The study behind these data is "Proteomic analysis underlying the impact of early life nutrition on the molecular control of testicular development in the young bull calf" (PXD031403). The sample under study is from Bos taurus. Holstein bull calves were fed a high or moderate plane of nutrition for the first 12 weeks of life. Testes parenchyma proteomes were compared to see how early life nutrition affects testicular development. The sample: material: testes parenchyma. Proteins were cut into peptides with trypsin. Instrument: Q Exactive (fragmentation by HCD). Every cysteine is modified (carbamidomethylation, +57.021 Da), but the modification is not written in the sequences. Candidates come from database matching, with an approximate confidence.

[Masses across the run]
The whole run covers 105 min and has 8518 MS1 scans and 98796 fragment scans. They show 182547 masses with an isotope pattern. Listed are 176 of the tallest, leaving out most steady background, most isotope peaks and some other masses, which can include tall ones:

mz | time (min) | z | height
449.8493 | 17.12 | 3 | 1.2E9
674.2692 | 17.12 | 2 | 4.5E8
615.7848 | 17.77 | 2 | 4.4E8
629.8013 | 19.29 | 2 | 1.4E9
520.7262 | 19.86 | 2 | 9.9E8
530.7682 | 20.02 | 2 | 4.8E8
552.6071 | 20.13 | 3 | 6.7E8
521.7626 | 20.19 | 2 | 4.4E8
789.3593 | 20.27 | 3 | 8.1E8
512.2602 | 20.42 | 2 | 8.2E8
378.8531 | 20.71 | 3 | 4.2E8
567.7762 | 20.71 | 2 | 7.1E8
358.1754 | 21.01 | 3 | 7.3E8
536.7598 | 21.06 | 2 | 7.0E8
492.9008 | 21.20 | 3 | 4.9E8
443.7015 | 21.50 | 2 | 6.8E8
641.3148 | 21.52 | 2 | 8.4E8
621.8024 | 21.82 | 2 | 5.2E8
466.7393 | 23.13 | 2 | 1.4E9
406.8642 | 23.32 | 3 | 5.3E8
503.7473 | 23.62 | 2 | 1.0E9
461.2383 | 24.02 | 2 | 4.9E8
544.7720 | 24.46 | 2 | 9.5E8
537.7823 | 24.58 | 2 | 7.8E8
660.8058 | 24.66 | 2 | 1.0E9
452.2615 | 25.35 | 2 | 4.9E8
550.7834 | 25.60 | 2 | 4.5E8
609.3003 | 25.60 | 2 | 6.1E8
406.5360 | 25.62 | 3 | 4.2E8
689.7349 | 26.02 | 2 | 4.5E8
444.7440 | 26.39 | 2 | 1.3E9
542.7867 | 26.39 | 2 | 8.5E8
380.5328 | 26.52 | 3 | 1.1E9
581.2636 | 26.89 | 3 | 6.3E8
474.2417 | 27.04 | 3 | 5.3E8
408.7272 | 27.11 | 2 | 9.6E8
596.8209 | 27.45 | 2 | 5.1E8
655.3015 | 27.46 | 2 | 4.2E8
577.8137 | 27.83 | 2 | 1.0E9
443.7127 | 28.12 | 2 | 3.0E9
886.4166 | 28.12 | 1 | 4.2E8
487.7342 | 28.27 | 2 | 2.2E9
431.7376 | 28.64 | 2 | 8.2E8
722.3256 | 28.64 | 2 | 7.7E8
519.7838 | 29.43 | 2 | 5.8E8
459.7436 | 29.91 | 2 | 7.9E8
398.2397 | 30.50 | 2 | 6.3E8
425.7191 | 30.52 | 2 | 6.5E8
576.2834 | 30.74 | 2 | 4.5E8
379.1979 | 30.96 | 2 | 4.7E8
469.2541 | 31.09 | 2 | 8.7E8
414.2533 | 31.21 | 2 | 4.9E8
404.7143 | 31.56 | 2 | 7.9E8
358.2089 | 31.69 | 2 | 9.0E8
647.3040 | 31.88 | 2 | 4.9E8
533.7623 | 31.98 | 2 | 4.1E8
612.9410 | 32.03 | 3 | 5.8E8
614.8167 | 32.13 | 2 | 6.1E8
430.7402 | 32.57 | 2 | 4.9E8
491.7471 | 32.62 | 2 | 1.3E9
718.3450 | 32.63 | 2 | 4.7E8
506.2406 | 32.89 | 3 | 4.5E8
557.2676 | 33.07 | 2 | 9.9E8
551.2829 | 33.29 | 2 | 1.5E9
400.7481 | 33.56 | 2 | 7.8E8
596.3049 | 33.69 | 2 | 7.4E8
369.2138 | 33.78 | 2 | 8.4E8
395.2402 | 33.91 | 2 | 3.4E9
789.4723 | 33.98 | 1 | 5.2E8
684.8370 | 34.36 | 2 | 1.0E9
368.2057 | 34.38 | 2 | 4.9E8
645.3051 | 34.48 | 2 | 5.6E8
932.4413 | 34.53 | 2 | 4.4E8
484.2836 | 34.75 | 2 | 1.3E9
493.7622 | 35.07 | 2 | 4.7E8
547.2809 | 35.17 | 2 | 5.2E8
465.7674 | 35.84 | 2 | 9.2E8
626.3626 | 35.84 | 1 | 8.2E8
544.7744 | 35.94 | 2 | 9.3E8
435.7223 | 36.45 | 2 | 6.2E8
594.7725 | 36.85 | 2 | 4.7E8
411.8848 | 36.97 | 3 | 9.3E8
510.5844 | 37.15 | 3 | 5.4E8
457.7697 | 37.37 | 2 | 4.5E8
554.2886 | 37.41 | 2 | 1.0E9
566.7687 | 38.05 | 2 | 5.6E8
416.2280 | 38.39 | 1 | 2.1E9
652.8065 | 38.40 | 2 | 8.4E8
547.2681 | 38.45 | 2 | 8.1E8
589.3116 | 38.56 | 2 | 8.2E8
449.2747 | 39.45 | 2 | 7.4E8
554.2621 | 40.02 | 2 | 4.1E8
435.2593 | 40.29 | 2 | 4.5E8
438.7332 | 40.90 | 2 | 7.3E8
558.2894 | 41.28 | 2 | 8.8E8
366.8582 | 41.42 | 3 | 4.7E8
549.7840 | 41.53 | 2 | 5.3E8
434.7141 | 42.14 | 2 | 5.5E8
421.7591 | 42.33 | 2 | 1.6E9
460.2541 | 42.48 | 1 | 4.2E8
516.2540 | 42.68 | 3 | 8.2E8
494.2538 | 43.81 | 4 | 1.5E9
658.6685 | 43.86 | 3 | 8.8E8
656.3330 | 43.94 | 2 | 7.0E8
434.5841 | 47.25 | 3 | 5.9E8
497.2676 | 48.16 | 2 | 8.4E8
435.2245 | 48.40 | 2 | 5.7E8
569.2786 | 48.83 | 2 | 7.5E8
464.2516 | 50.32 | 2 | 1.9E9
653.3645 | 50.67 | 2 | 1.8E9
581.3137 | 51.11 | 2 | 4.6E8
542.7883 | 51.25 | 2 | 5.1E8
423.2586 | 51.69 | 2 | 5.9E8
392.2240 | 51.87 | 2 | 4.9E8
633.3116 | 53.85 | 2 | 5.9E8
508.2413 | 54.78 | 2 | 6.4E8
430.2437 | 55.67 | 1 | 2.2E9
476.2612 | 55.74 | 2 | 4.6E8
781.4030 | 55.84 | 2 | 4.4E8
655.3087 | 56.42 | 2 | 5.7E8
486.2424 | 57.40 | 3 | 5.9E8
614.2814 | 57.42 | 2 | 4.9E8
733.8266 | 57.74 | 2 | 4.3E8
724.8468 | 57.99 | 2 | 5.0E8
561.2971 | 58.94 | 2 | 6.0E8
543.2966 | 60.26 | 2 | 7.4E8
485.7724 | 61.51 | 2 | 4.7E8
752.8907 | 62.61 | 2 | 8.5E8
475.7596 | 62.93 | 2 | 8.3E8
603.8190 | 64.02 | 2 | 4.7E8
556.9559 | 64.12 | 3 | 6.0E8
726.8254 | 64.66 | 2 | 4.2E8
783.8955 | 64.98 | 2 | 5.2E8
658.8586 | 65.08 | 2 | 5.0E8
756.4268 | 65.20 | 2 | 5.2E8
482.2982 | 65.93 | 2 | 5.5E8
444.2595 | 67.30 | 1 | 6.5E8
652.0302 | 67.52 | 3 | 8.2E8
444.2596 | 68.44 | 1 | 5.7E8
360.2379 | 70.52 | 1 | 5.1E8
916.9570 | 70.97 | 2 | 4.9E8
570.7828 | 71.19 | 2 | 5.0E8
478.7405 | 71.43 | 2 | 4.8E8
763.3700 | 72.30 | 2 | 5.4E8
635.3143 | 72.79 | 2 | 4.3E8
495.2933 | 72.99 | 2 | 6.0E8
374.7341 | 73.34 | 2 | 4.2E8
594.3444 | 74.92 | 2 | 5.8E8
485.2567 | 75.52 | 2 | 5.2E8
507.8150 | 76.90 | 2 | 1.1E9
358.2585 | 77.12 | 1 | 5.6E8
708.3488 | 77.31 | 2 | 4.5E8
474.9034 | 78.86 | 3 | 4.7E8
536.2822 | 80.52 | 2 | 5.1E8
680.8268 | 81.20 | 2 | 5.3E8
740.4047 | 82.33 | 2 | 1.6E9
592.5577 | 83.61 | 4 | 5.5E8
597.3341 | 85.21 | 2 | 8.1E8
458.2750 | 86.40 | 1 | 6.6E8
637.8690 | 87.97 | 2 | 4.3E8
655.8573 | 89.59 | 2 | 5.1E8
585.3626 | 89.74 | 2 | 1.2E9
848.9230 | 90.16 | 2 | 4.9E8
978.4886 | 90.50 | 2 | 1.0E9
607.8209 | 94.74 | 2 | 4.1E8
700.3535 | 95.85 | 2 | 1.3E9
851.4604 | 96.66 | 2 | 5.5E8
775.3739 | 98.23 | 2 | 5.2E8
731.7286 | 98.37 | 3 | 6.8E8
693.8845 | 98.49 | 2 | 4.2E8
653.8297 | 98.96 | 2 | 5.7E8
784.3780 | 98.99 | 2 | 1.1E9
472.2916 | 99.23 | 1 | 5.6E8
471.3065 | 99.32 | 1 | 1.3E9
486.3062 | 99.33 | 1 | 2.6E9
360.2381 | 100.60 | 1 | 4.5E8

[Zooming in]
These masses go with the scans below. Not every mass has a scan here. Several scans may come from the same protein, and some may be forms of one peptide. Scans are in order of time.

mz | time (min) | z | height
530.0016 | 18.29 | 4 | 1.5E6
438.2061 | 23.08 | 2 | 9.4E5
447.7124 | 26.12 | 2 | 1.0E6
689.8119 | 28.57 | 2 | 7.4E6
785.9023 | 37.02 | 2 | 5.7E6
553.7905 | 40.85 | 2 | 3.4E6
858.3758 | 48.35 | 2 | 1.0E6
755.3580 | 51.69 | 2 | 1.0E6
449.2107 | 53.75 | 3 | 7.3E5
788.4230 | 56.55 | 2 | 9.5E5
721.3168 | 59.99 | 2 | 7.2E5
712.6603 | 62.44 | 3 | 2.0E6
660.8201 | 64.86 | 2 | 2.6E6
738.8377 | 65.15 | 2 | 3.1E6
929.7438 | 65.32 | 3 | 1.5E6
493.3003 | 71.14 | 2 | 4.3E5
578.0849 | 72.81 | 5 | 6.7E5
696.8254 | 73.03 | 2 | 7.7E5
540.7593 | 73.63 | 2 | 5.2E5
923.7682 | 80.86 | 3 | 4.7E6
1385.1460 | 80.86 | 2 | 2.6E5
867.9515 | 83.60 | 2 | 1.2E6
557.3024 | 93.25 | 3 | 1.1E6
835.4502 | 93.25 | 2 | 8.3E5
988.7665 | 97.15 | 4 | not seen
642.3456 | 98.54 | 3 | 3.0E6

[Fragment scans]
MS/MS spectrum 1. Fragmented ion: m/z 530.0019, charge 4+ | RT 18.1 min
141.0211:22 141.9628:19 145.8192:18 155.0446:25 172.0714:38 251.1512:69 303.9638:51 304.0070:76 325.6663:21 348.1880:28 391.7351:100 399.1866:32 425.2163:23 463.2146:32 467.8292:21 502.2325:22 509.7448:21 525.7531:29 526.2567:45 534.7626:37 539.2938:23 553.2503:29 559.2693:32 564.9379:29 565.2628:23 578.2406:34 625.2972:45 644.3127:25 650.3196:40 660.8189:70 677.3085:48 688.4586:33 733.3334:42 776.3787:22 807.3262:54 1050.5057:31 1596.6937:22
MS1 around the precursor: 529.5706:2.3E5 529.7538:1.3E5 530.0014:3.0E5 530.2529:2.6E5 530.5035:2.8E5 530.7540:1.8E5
Matches:
1) LHSSPQM(ox)AAQHHVVDDGSGK [0.99]
Labelled peaks:
b2: 251.1512
b6 2+: 325.6663
y4: 348.1880
b7 2+: 399.1866
b4: 425.2163
y5: 463.2146
y10 2+: 525.7531
y16 3+: 564.9379
y6: 578.2406
y12 2+: 625.2972
b6: 650.3196
y13 2+: 660.8189
y7: 677.3085
y8: 776.3787
y10: 1050.5057

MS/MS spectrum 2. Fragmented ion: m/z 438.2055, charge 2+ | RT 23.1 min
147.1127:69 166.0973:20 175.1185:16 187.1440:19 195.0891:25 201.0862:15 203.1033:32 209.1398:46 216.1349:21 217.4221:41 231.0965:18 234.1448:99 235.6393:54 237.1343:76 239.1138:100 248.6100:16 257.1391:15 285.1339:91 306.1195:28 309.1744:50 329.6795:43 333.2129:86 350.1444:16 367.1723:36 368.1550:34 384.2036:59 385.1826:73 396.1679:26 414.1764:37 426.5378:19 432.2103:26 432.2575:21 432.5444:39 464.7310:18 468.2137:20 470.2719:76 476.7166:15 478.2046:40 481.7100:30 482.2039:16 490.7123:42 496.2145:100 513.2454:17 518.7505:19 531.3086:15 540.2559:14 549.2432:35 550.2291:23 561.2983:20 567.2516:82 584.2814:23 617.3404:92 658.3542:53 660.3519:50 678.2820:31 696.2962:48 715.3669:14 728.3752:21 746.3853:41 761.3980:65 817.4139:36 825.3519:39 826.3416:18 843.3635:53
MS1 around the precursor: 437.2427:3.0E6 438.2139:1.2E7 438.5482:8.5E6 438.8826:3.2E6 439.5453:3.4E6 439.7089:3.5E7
Matches:
1) CGPESLGR [0.90]
Labelled peaks:
y1: 175.1185
y6 2+: 329.6795
y4: 432.2575
y5: 561.2983
y6: 658.3542
y7: 715.3669
Apparently also in the isolation window: HTEQAEFHVSK, 3+, precursor 438.21. Ions: y1 147.1127, y2 234.1448, b2 239.1138, y3 333.2129, b3 368.1550, y4 470.2719, b4 496.2145, b5 567.2516, y5 617.3404, b6 696.2962, y6 746.3853, y7 817.4139, b7 843.3635

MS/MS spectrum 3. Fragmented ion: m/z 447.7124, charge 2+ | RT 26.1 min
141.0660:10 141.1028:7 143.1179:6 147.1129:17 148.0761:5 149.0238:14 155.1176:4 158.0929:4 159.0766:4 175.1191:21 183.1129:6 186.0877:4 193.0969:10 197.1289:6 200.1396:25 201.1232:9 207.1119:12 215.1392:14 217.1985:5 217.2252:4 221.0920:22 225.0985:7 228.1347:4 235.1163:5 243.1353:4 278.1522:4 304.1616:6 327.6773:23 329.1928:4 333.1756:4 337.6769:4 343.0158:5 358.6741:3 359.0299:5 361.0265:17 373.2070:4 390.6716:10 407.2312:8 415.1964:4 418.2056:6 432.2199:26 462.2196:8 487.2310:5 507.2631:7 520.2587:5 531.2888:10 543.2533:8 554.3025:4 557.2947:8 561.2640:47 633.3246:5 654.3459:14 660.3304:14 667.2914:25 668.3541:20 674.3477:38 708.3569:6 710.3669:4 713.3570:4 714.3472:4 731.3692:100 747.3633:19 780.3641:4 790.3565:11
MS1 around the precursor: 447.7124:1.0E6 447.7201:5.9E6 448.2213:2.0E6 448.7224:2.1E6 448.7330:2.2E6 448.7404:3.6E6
Matches:
1) NLCASAMK [0.90]
Labelled peaks:
y1: 147.1129
a2: 200.1396
b2: 228.1347
y2: 278.1522
y4-H2O: 418.2056
y5: 507.2631
y6: 667.2914
y7: 780.3641

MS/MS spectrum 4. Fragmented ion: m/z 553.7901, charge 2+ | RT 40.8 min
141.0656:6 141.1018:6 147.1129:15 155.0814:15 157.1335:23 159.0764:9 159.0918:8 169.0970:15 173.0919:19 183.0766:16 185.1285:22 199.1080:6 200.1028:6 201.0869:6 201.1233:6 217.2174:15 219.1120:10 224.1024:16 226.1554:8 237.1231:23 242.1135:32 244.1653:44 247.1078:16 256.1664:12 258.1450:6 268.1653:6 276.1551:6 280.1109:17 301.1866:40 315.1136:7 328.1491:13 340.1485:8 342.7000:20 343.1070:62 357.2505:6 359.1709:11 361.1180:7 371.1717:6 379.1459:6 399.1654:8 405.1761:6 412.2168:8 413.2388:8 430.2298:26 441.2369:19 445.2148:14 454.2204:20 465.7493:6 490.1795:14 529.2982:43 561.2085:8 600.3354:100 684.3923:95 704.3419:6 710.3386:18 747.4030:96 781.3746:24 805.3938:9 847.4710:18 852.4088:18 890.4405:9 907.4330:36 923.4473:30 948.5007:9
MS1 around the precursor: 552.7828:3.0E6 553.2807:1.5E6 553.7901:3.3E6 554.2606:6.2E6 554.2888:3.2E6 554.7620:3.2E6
Matches:
1) GTTYPTEIPK [0.99]
Labelled peaks:
b2-H2O: 141.0656
y1: 147.1129
b2: 159.0764
y2-H2O: 226.1554
b3-H2O: 242.1135
y2: 244.1653
internal PTE: 328.1491
y6 2+: 342.7000
y3: 357.2505
b4-H2O: 405.1761
internal PTEI: 441.2369
y8-H2O 2+: 465.7493
y6: 684.3923
y8: 948.5007
Apparently also in the isolation window: EACFAVEGPK, 2+, precursor 554.26. Ions: b2 201.0869, y3 301.1866, b3 361.1180, y4 430.2298, y5 529.2982, y6 600.3354, y7 747.4030, y8 907.4330

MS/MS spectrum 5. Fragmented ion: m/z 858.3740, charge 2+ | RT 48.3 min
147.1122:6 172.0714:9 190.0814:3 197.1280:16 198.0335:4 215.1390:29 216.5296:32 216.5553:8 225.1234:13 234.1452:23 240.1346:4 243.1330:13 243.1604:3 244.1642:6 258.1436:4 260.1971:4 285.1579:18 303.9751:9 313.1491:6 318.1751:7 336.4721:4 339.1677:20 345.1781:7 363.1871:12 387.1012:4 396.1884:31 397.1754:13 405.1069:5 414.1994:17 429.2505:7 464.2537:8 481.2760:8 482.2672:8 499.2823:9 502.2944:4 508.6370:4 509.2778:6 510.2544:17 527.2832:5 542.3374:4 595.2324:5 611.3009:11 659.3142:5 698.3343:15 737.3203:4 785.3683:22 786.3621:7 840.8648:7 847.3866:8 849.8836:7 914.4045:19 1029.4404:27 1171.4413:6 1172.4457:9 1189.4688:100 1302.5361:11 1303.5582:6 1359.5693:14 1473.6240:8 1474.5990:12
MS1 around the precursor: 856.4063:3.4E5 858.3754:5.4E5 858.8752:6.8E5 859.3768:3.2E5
Matches:
1) EINGICDESSTFESK [0.99]
Labelled peaks:
y1: 147.1122
internal NG: 172.0714
a2: 215.1390
b2-H2O: 225.1234
y2: 234.1452
b2: 243.1330
internal ING: 285.1579
b3-H2O: 339.1677
y3-H2O: 345.1781
y3: 363.1871
b4-H2O: 396.1884
b4-NH3: 397.1754
internal CDE: 405.1069
b4: 414.1994
b5-H2O: 509.2778
y4: 510.2544
b5: 527.2832
y10 2+: 595.2324
y5: 611.3009
y6: 698.3343
y13 2+: 737.3203
y7: 785.3683
y8: 914.4045
y9: 1029.4404
y10-H2O: 1171.4413
y10-NH3: 1172.4457
y10: 1189.4688
y11: 1302.5361
y12: 1359.5693
y13: 1473.6240

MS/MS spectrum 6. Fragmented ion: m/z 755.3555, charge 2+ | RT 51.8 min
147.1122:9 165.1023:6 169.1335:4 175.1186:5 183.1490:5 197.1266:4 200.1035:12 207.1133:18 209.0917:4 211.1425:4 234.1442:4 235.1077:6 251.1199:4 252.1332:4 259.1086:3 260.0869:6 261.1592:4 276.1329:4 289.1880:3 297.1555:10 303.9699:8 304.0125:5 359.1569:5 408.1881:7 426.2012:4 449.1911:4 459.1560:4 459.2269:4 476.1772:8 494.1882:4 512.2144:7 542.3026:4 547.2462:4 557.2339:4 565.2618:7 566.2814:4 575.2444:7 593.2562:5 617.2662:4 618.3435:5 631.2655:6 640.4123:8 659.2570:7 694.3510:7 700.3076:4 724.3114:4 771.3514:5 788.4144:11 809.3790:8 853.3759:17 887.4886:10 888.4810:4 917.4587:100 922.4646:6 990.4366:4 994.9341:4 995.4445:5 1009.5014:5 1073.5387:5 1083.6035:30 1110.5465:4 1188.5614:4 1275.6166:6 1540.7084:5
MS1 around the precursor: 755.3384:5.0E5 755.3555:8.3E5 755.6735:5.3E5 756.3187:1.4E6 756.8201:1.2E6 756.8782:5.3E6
Matches:
1) SFSDGVPSDSLEAAK [0.99]
Labelled peaks:
y1: 147.1122
a2: 207.1133
b2: 235.1077
internal SDG: 260.0869
y3: 289.1880
internal SDGV: 359.1569
y9 2+: 459.2269
b5-H2O: 476.1772
b5: 494.1882
a6: 565.2618
b6-H2O: 575.2444
b6: 593.2562
y6: 618.3435
y9: 917.4587
y11: 1073.5387
y12: 1188.5614
y13: 1275.6166

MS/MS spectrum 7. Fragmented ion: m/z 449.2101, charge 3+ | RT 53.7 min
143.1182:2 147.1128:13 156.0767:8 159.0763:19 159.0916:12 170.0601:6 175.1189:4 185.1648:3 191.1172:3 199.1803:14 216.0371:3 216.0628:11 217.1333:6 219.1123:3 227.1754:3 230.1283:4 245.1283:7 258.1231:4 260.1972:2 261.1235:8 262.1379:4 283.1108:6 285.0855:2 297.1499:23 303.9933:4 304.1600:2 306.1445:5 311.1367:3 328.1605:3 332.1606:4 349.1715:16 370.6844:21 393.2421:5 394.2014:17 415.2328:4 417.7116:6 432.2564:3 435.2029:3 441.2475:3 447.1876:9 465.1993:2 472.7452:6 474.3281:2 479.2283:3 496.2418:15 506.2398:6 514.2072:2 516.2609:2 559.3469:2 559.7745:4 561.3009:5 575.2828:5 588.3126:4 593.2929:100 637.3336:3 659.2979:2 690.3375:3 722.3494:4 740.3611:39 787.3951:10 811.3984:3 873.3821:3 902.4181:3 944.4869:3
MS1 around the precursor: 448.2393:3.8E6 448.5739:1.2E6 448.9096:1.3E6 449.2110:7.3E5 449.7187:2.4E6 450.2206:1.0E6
Matches:
1) WAWDPEEERK [0.99]
Labelled peaks:
y1: 147.1128
imm W: 159.0916
a2: 230.1283
b2: 258.1231
y6 2+: 394.2014
y3-NH3: 415.2328
y3: 432.2564
y4: 561.3009
y5: 690.3375
y6: 787.3951
y7: 902.4181
Apparently also in the isolation window: SAFPFSDK, 2+, precursor 449.72. Ions: b2 159.0763, y2 262.1379, b3 306.1445, y3 349.1715, y4 496.2418, y5 593.2929, y6 740.3611, y7 811.3984

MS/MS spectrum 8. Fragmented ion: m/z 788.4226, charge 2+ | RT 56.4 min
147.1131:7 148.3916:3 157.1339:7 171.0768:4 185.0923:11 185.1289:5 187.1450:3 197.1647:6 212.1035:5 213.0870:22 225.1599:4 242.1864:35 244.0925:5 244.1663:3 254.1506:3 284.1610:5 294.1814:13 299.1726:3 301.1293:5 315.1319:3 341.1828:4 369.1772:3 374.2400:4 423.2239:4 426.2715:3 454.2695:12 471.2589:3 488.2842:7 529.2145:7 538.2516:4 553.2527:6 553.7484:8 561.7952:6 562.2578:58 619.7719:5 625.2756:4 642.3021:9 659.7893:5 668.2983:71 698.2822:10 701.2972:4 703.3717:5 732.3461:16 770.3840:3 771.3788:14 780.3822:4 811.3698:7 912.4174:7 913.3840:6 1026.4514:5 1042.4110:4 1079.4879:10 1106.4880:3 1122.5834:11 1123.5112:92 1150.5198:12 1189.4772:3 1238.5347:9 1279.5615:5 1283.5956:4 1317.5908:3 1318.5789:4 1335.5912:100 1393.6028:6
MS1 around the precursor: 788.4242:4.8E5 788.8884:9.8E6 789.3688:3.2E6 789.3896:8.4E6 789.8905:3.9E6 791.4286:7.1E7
Matches: none found

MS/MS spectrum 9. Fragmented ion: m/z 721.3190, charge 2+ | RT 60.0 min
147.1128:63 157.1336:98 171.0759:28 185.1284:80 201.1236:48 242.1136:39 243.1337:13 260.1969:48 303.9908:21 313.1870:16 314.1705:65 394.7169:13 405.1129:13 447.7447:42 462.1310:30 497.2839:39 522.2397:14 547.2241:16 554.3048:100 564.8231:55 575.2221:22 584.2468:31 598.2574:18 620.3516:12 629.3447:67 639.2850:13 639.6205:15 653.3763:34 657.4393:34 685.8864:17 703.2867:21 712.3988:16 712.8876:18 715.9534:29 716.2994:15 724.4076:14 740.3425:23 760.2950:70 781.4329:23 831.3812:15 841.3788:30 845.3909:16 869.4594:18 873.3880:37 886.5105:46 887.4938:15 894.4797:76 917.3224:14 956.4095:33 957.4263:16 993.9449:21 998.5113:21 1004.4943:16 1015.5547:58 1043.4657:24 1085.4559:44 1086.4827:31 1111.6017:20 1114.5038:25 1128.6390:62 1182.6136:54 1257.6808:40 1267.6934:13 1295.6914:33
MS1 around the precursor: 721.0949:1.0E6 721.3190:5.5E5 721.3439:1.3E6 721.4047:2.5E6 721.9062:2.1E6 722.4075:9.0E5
Matches: unidentified

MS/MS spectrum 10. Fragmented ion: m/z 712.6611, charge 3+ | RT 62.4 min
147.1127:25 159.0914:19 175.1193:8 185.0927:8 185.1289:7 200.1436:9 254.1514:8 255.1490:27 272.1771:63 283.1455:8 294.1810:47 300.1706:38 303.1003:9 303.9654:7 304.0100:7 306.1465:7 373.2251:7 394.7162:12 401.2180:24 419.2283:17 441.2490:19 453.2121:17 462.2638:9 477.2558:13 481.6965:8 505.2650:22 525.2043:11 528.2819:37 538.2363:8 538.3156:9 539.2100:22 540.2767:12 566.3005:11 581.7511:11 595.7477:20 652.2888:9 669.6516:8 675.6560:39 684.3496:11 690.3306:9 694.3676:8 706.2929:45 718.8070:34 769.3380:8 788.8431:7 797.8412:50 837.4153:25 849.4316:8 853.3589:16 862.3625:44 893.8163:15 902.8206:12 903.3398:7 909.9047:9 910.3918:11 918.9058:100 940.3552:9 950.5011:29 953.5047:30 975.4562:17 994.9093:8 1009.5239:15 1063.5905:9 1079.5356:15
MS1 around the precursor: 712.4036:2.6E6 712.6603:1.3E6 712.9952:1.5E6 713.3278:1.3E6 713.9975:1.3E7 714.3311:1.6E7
Matches:
1) WLLEGTPSSASEGDEDMRR [0.90]
Labelled peaks:
imm W: 159.0914
y1: 175.1193
a2: 272.1771
b2: 300.1706
y3: 462.2638
y13 2+: 718.8070
y14 2+: 769.3380
y15-H2O 2+: 788.8431
y15 2+: 797.8412
y16-H2O 2+: 853.3589
y16 2+: 862.3625
y17-H2O 2+: 909.9047
y17-NH3 2+: 910.3918
y17 2+: 918.9058
y18 2+: 975.4562

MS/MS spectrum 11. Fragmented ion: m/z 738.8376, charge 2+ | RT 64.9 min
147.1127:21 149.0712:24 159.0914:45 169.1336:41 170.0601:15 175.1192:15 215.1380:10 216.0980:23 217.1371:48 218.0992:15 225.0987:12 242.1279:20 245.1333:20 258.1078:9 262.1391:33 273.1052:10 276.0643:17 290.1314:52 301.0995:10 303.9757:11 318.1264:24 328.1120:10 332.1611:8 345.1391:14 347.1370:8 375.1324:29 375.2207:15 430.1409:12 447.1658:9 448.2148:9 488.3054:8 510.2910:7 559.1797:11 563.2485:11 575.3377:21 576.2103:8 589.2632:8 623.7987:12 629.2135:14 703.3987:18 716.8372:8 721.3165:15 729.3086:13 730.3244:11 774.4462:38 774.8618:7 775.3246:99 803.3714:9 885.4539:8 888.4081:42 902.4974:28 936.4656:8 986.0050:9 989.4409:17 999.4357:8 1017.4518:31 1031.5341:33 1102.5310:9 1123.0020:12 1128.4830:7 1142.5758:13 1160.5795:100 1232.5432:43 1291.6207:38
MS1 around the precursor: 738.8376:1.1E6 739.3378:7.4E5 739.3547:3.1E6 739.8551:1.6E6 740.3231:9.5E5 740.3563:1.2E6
Matches:
1) CDVLWEDFHQK [0.90]
Labelled peaks:
y1: 147.1127
imm W: 159.0914
b2: 276.0643
a3: 347.1370
b3: 375.1324
precursor-NH3 2+: 730.3244
y6: 803.3714
y7: 989.4409
y8: 1102.5310
Apparently also in the isolation window: WMEEQAQSLIDK, 2+, precursor 739.35. Ions: y2 262.1391, b2 318.1264, y3 375.2207, b3 447.1658, y4 488.3054, y5 575.3377, b4 576.2103, y6 703.3987, y8 902.4974, y9 1031.5341, y10 1160.5795, y11 1291.6207

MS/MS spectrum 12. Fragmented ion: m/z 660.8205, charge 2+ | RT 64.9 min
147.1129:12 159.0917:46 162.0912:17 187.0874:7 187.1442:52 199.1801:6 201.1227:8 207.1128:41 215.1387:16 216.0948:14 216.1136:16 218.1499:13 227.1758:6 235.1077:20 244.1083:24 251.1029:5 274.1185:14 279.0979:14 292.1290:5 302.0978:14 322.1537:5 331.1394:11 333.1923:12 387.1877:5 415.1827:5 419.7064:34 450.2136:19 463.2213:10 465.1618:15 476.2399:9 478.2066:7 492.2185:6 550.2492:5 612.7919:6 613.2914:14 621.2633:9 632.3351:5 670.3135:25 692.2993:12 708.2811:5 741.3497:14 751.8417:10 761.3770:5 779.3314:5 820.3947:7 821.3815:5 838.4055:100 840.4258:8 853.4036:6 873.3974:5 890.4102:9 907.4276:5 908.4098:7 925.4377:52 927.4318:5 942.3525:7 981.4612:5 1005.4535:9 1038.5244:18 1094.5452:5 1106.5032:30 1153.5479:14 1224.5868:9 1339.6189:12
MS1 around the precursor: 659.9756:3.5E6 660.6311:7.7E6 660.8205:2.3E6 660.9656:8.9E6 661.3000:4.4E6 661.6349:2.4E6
Matches:
1) TLTDEELADWK [0.99]
Labelled peaks:
y1: 147.1129
imm W: 159.0917
a2: 187.1442
b2: 215.1387
y2: 333.1923
y5: 632.3351
y6: 761.3770
y7-NH3: 873.3974
y8: 1005.4535
y9: 1106.5032
Apparently also in the isolation window: FSGWYDADLSPAGHEEAK, 3+, precursor 660.63. Ions: y2 218.1499, b2 235.1077, b3 292.1290, b4 478.2066, y5 613.2914, y6 670.3135, y7 741.3497, y8 838.4055, y9 925.4377, y10 1038.5244, y11 1153.5479, y12 1224.5868, y13 1339.6189

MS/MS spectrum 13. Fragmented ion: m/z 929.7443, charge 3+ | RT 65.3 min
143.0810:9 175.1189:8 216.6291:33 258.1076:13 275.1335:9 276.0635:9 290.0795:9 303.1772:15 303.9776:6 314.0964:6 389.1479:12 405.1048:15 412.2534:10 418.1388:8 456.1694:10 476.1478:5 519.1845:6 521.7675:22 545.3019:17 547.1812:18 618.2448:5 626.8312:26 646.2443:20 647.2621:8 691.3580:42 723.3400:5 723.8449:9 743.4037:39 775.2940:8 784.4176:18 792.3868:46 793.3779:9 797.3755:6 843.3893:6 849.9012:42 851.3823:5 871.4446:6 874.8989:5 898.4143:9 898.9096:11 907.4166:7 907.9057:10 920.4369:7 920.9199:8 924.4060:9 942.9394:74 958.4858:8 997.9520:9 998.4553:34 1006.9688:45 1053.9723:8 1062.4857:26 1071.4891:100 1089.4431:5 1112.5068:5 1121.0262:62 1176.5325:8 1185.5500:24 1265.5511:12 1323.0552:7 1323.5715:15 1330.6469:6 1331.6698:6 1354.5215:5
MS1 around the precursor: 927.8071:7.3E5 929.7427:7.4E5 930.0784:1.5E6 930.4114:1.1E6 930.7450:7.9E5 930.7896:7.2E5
Matches:
1) AADCEVEQWDSDEPIPREDLEQR [0.99]
Labelled peaks:
b2: 143.0810
y1: 175.1189
b3: 258.1076
internal DC: 276.0635
internal CE: 290.0795
y2: 303.1772
internal CEV: 389.1479
internal DCE: 405.1048
b4: 418.1388
internal ADCE: 476.1478
a5: 519.1845
y8 2+: 521.7675
y4: 545.3019
b5: 547.1812
y10 2+: 626.8312
b6: 646.2443
y11 2+: 691.3580
b7: 775.2940
y13 2+: 792.3868
y14 2+: 849.9012
y15 2+: 942.9394
y16-H2O 2+: 997.9520
y16-NH3 2+: 998.4553
y16 2+: 1006.9688
y17-H2O 2+: 1062.4857
y17 2+: 1071.4891
b9: 1089.4431
y18-NH3 2+: 1112.5068
y18 2+: 1121.0262
y19-H2O 2+: 1176.5325
y19 2+: 1185.5500
y20 2+: 1265.5511

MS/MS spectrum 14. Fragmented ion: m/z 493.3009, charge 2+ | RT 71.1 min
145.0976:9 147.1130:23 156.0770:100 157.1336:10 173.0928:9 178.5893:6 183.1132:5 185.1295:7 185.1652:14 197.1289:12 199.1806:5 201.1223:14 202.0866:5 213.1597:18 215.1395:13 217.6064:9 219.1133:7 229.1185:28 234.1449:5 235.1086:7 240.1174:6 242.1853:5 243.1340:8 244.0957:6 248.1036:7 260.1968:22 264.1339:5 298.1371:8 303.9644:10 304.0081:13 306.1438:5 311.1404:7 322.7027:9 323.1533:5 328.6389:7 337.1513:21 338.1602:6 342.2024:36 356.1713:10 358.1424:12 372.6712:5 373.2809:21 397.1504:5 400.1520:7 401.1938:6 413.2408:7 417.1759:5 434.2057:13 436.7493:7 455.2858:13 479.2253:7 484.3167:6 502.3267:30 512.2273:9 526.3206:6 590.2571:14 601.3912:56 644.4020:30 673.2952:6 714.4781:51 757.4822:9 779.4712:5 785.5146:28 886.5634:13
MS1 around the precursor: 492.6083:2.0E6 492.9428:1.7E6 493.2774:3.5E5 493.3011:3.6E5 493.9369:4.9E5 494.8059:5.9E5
Matches:
1) LDLPVITSK [0.99]
Labelled peaks:
y1: 147.1130
a2: 201.1223
b2: 229.1185
y2: 234.1449
y6 2+: 322.7027
b3: 342.2024
y6: 644.4020
y7: 757.4822

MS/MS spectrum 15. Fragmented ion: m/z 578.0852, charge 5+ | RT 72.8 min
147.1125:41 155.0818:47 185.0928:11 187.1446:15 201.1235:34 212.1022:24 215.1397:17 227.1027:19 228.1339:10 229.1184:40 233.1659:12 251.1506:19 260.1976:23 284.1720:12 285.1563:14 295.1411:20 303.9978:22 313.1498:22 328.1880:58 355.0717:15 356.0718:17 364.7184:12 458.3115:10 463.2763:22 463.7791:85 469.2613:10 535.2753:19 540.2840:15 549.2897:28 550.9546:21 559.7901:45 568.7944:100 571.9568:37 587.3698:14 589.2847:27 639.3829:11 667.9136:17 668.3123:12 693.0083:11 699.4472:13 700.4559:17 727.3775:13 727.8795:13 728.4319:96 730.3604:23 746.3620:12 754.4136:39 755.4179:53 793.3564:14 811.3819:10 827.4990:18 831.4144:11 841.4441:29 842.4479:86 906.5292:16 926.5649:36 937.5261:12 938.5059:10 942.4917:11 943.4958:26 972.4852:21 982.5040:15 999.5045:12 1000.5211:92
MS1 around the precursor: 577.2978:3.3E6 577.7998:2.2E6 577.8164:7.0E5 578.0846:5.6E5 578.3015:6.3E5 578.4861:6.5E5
Matches:
1) VVHAMDGTAEN(deam)GIHPLSSSEVDELIHK [0.80]
2) none of these [0.20]
Labelled peaks:
y1: 147.1125
y2: 284.1720
y9 2+: 535.2753
y5: 639.3829
y13 2+: 727.3775
y13 2+ isotope: 727.8795
y6: 754.4136
b8-H2O: 793.3564
b8: 811.3819
y8: 982.5040

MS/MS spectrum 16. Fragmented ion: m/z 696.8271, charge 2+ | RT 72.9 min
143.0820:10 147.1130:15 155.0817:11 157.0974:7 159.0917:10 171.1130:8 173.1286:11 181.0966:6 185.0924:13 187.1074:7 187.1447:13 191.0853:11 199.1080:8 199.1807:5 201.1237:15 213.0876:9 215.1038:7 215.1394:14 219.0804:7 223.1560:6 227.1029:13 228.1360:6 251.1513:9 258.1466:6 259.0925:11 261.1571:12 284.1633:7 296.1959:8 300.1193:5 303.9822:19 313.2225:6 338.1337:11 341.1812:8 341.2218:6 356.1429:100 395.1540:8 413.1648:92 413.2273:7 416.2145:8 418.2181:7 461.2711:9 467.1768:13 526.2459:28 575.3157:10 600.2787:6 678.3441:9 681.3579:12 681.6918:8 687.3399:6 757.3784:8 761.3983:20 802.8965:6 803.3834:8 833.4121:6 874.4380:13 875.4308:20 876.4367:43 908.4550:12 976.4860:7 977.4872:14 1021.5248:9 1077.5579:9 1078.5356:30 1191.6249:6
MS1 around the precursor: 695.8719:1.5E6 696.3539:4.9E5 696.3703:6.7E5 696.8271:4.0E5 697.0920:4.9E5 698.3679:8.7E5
Matches:
1) EPEEFWNSLGGK [0.99]
Labelled peaks:
y1: 147.1130
imm W: 159.0917
y2-NH3: 187.1074
a2: 199.1080
b2: 227.1029
internal LGG: 228.1360
internal SLG: 258.1466
y3: 261.1571
b3-H2O: 338.1337
b3: 356.1429
y5: 461.2711
b4-H2O: 467.1768
y6: 575.3157
y7: 761.3983
y8: 908.4550

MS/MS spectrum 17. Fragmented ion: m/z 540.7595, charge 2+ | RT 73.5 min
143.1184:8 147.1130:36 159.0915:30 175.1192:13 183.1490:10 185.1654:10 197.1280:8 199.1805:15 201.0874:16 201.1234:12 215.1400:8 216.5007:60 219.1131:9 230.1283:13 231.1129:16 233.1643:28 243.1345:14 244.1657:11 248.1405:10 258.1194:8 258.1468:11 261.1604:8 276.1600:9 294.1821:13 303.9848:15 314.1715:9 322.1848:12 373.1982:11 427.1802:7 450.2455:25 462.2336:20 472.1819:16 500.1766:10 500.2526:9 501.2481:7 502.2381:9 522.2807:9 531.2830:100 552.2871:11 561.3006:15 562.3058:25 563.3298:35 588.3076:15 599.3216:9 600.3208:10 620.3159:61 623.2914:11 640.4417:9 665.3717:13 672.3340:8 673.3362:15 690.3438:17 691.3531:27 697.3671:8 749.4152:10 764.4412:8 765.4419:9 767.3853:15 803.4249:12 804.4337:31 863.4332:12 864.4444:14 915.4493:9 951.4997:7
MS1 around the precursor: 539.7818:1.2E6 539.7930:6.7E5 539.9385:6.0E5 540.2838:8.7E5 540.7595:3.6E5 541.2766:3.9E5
Matches:
1) ESDWLQFR [0.90]
Labelled peaks:
imm W: 159.0915
y1: 175.1192
y2: 322.1848
y3: 450.2455
b4-H2O: 500.1766
y4: 563.3298
y5: 749.4152
y6: 864.4444

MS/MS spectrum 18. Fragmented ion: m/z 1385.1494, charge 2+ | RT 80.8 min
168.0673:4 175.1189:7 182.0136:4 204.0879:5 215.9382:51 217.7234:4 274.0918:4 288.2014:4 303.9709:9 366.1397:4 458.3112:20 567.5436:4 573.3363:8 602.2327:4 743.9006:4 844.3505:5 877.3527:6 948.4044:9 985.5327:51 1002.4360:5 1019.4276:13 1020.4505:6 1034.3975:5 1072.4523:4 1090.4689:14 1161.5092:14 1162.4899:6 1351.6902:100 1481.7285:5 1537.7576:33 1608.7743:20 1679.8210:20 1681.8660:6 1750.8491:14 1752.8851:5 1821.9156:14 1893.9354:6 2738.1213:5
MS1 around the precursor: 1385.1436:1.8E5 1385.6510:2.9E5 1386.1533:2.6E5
Matches:
1) FVDEQEEAAAAAGEPGPDPSEVDGLLR [0.90]
Labelled peaks:
y1: 175.1189
y2: 288.2014
y4: 458.3112
y5: 573.3363
b7: 877.3527
b8: 948.4044
y9: 985.5327
b9: 1019.4276
b10-H2O: 1072.4523
b10: 1090.4689
b11: 1161.5092
y13: 1351.6902
y15: 1537.7576
y16: 1608.7743
y17: 1679.8210
y18: 1750.8491
y19: 1821.9156

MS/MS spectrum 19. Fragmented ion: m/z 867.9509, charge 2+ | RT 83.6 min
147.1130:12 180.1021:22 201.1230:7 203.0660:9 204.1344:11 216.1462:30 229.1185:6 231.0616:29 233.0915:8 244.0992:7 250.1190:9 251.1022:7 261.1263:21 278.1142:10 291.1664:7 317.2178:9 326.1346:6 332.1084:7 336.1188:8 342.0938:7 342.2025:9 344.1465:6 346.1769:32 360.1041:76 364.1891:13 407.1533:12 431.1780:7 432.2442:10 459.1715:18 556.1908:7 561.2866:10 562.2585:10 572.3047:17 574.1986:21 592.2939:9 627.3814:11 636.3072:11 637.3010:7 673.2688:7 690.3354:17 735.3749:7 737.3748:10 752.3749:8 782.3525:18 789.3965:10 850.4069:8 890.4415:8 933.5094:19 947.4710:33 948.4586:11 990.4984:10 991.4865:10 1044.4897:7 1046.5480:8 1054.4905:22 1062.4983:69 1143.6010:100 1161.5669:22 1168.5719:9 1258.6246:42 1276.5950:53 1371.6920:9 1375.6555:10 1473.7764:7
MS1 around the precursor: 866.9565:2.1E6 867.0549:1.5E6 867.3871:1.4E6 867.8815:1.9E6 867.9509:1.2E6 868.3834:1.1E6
Matches:
1) YSLIDPSSSSAPELLR [0.90]
Labelled peaks:
b2-H2O: 233.0915
b2: 251.1022
internal LID: 342.2025
b3-H2O: 346.1769
b3: 364.1891
y11 2+: 572.3047
b5: 592.2939
y5: 627.3814
y10: 1046.5480
y11: 1143.6010
y12: 1258.6246
y13: 1371.6920

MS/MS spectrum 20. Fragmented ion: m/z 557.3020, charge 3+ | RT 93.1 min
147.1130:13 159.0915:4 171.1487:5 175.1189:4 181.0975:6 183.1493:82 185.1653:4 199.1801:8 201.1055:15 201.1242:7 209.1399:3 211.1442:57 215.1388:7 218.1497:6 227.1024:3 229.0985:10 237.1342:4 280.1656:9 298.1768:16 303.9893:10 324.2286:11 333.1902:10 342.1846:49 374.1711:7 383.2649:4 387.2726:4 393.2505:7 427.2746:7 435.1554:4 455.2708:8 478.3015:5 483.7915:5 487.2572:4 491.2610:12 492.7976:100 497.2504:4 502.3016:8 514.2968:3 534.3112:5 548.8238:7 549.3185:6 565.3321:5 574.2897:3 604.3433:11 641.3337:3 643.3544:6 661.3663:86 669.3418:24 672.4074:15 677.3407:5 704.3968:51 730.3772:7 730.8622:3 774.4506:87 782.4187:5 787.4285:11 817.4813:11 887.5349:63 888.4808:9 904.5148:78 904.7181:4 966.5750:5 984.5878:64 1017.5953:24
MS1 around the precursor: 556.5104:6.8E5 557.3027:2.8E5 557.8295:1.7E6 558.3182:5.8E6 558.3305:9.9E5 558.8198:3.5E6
Matches:
1) HVVFGEITDGLDVLR [0.90]
Labelled peaks:
y1: 175.1189
a2: 209.1399
b2: 237.1342
y3: 387.2726
y4: 502.3016
b6: 669.3418
y6: 672.4074
b7: 782.4187
y7: 787.4285
y8: 888.4808

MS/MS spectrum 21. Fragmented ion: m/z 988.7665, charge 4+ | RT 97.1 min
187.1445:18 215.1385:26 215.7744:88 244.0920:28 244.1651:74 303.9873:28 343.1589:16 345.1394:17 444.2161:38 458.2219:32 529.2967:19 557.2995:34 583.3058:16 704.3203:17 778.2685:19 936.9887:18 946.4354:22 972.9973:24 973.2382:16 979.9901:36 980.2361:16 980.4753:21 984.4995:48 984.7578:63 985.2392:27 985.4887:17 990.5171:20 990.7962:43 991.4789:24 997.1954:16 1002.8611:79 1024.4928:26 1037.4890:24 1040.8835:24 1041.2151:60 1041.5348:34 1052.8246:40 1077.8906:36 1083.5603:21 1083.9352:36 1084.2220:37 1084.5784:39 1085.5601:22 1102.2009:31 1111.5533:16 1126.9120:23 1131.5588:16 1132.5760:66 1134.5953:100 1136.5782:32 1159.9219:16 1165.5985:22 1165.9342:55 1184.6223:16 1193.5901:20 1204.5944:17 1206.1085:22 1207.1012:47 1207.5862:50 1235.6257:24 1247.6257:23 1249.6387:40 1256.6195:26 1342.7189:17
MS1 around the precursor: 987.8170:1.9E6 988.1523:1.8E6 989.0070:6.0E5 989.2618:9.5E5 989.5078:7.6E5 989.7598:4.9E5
Matches:
1) LTDQVM(ox)QNPQVLAALQERLDNVSHTPSSYIETLPK [0.90]
Labelled peaks:
a2: 187.1445
b2: 215.1385
y2: 244.1651
internal DQV: 343.1589
internal TDQ: 345.1394
b4: 458.2219
a5: 529.2967
b5: 557.2995
b6: 704.3203
b8: 946.4354
precursor-NH3 4+: 984.4995
precursor-NH3 4+ isotope: 984.7578
y27 3+: 1002.8611
y28 3+: 1040.8835
y28 3+ isotope: 1041.2151
y29 3+: 1083.5603
b20-H2O 2+: 1131.5588
y30 3+: 1132.5760
y10: 1134.5953
b31 3+: 1165.5985
b31 3+ isotope: 1165.9342
y22 2+: 1249.6387

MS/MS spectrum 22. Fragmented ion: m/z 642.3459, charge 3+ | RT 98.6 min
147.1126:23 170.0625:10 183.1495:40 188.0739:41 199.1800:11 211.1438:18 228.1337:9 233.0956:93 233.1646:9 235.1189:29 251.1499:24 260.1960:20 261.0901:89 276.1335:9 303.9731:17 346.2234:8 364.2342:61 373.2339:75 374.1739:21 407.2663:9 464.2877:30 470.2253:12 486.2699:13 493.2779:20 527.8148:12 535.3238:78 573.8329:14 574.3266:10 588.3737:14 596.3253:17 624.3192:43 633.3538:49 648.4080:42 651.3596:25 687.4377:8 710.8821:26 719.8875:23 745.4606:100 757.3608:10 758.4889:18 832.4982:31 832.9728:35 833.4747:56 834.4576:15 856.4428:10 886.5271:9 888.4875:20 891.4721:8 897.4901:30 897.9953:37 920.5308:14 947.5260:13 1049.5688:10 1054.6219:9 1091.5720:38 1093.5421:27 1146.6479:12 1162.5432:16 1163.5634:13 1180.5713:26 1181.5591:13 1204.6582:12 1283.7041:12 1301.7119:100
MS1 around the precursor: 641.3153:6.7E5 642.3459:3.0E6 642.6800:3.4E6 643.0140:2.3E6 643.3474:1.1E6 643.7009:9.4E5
Matches:
1) MELLHPLGSDSPIAGFLK [0.99]
Labelled peaks:
y1: 147.1126
internal PL-CO: 183.1495
internal PL: 211.1438
a2: 233.0956
internal HP: 235.1189
internal LH: 251.1499
y2: 260.1960
b2: 261.0901
internal AGF: 276.1335
internal LLH: 364.2342
y7 2+: 373.2339
b3: 374.1739
y3: 407.2663
y4: 464.2877
internal PLGSD: 470.2253
internal PIAGF: 486.2699
internal ELLH: 493.2779
y5: 535.3238
a5: 596.3253
b5: 624.3192
y6: 648.4080
y13 2+: 651.3596
y14-H2O 2+: 710.8821
y14 2+: 719.8875
y7: 745.4606
y8: 832.4982
y16 2+: 832.9728
y16 2+ isotope: 833.4747
b7: 834.4576
y17-H2O 2+: 888.4875
b8: 891.4721
y17 2+: 897.4901
y17 2+ isotope: 897.9953
y9: 947.5260
y11: 1091.5720
b10: 1093.5421
b11: 1180.5713
y12: 1204.6582
y13-H2O: 1283.7041
y13: 1301.7119

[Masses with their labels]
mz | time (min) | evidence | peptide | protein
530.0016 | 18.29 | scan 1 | LHSSPQM(ox)AAQHHVVDDGSGK | SCIN
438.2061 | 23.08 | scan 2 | CGPESLGR | AKAP8
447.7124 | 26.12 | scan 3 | NLCASAMK | DDX31
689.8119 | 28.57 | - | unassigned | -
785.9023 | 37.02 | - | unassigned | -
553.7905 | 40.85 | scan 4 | GTTYPTEIPK | LMO7
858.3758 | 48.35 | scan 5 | EINGICDESSTFESK | LMO7
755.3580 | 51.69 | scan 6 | SFSDGVPSDSLEAAK | NAP1L4
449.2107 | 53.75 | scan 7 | WAWDPEEERK | LMO7
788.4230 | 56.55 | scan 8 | unassigned | -
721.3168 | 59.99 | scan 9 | unassigned | -
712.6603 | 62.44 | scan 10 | WLLEGTPSSASEGDEDMRR | PALM
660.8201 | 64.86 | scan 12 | TLTDEELADWK | STAT3
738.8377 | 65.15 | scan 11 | CDVLWEDFHQK | AMPH
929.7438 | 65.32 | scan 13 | AADCEVEQWDSDEPIPREDLEQR | GRHPR
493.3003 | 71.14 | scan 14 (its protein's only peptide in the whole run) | LDLPVITSK | TSEN2 (rests on one peptide)
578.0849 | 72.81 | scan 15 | VVHAMDGTAEN(deam)GIHPLSSSEVDELIHK (uncertain) | PALM, if the peptide is right
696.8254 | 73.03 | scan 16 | EPEEFWNSLGGK | SCIN
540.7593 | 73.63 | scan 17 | ESDWLQFR | AMPH
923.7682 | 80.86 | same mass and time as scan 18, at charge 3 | FVDEQEEAAAAAGEPGPDPSEVDGLLR | ARPC5L
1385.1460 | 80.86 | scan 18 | FVDEQEEAAAAAGEPGPDPSEVDGLLR | ARPC5L
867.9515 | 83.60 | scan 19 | YSLIDPSSSSAPELLR | CLIP2
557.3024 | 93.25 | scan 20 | HVVFGEITDGLDVLR | PPIE
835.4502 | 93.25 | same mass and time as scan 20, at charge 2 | HVVFGEITDGLDVLR | PPIE
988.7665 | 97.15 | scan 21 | LTDQVM(ox)QNPQVLAALQERLDNVSHTPSSYIETLPK | NAP1L4
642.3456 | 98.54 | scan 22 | MELLHPLGSDSPIAGFLK | MCEE

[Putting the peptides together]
- Scans 1 and 16: 2 peptides of Scinderin (SCIN, Q28046). These scans cover residues 378-397 and 585-596 of its 715 residues.
- Scans 4, 5 and 7: 3 peptides of LIM domain 7 (LMO7, A0A3Q1M7E1). These scans cover residues 924-933, 1285-1299 and 1339-1348 of its 1781 residues.
- Scans 6 and 21: 2 peptides of Nucleosome assembly protein 1-like 4 (NAP1L4, Q2TA40). These scans cover residues 5-19 and 27-61 of its 386 residues.
- Scans 11 and 17: 2 peptides of Amphiphysin (AMPH, A0A3Q1MHL4). These scans cover residues 102-112 and 717-724 of its 742 residues.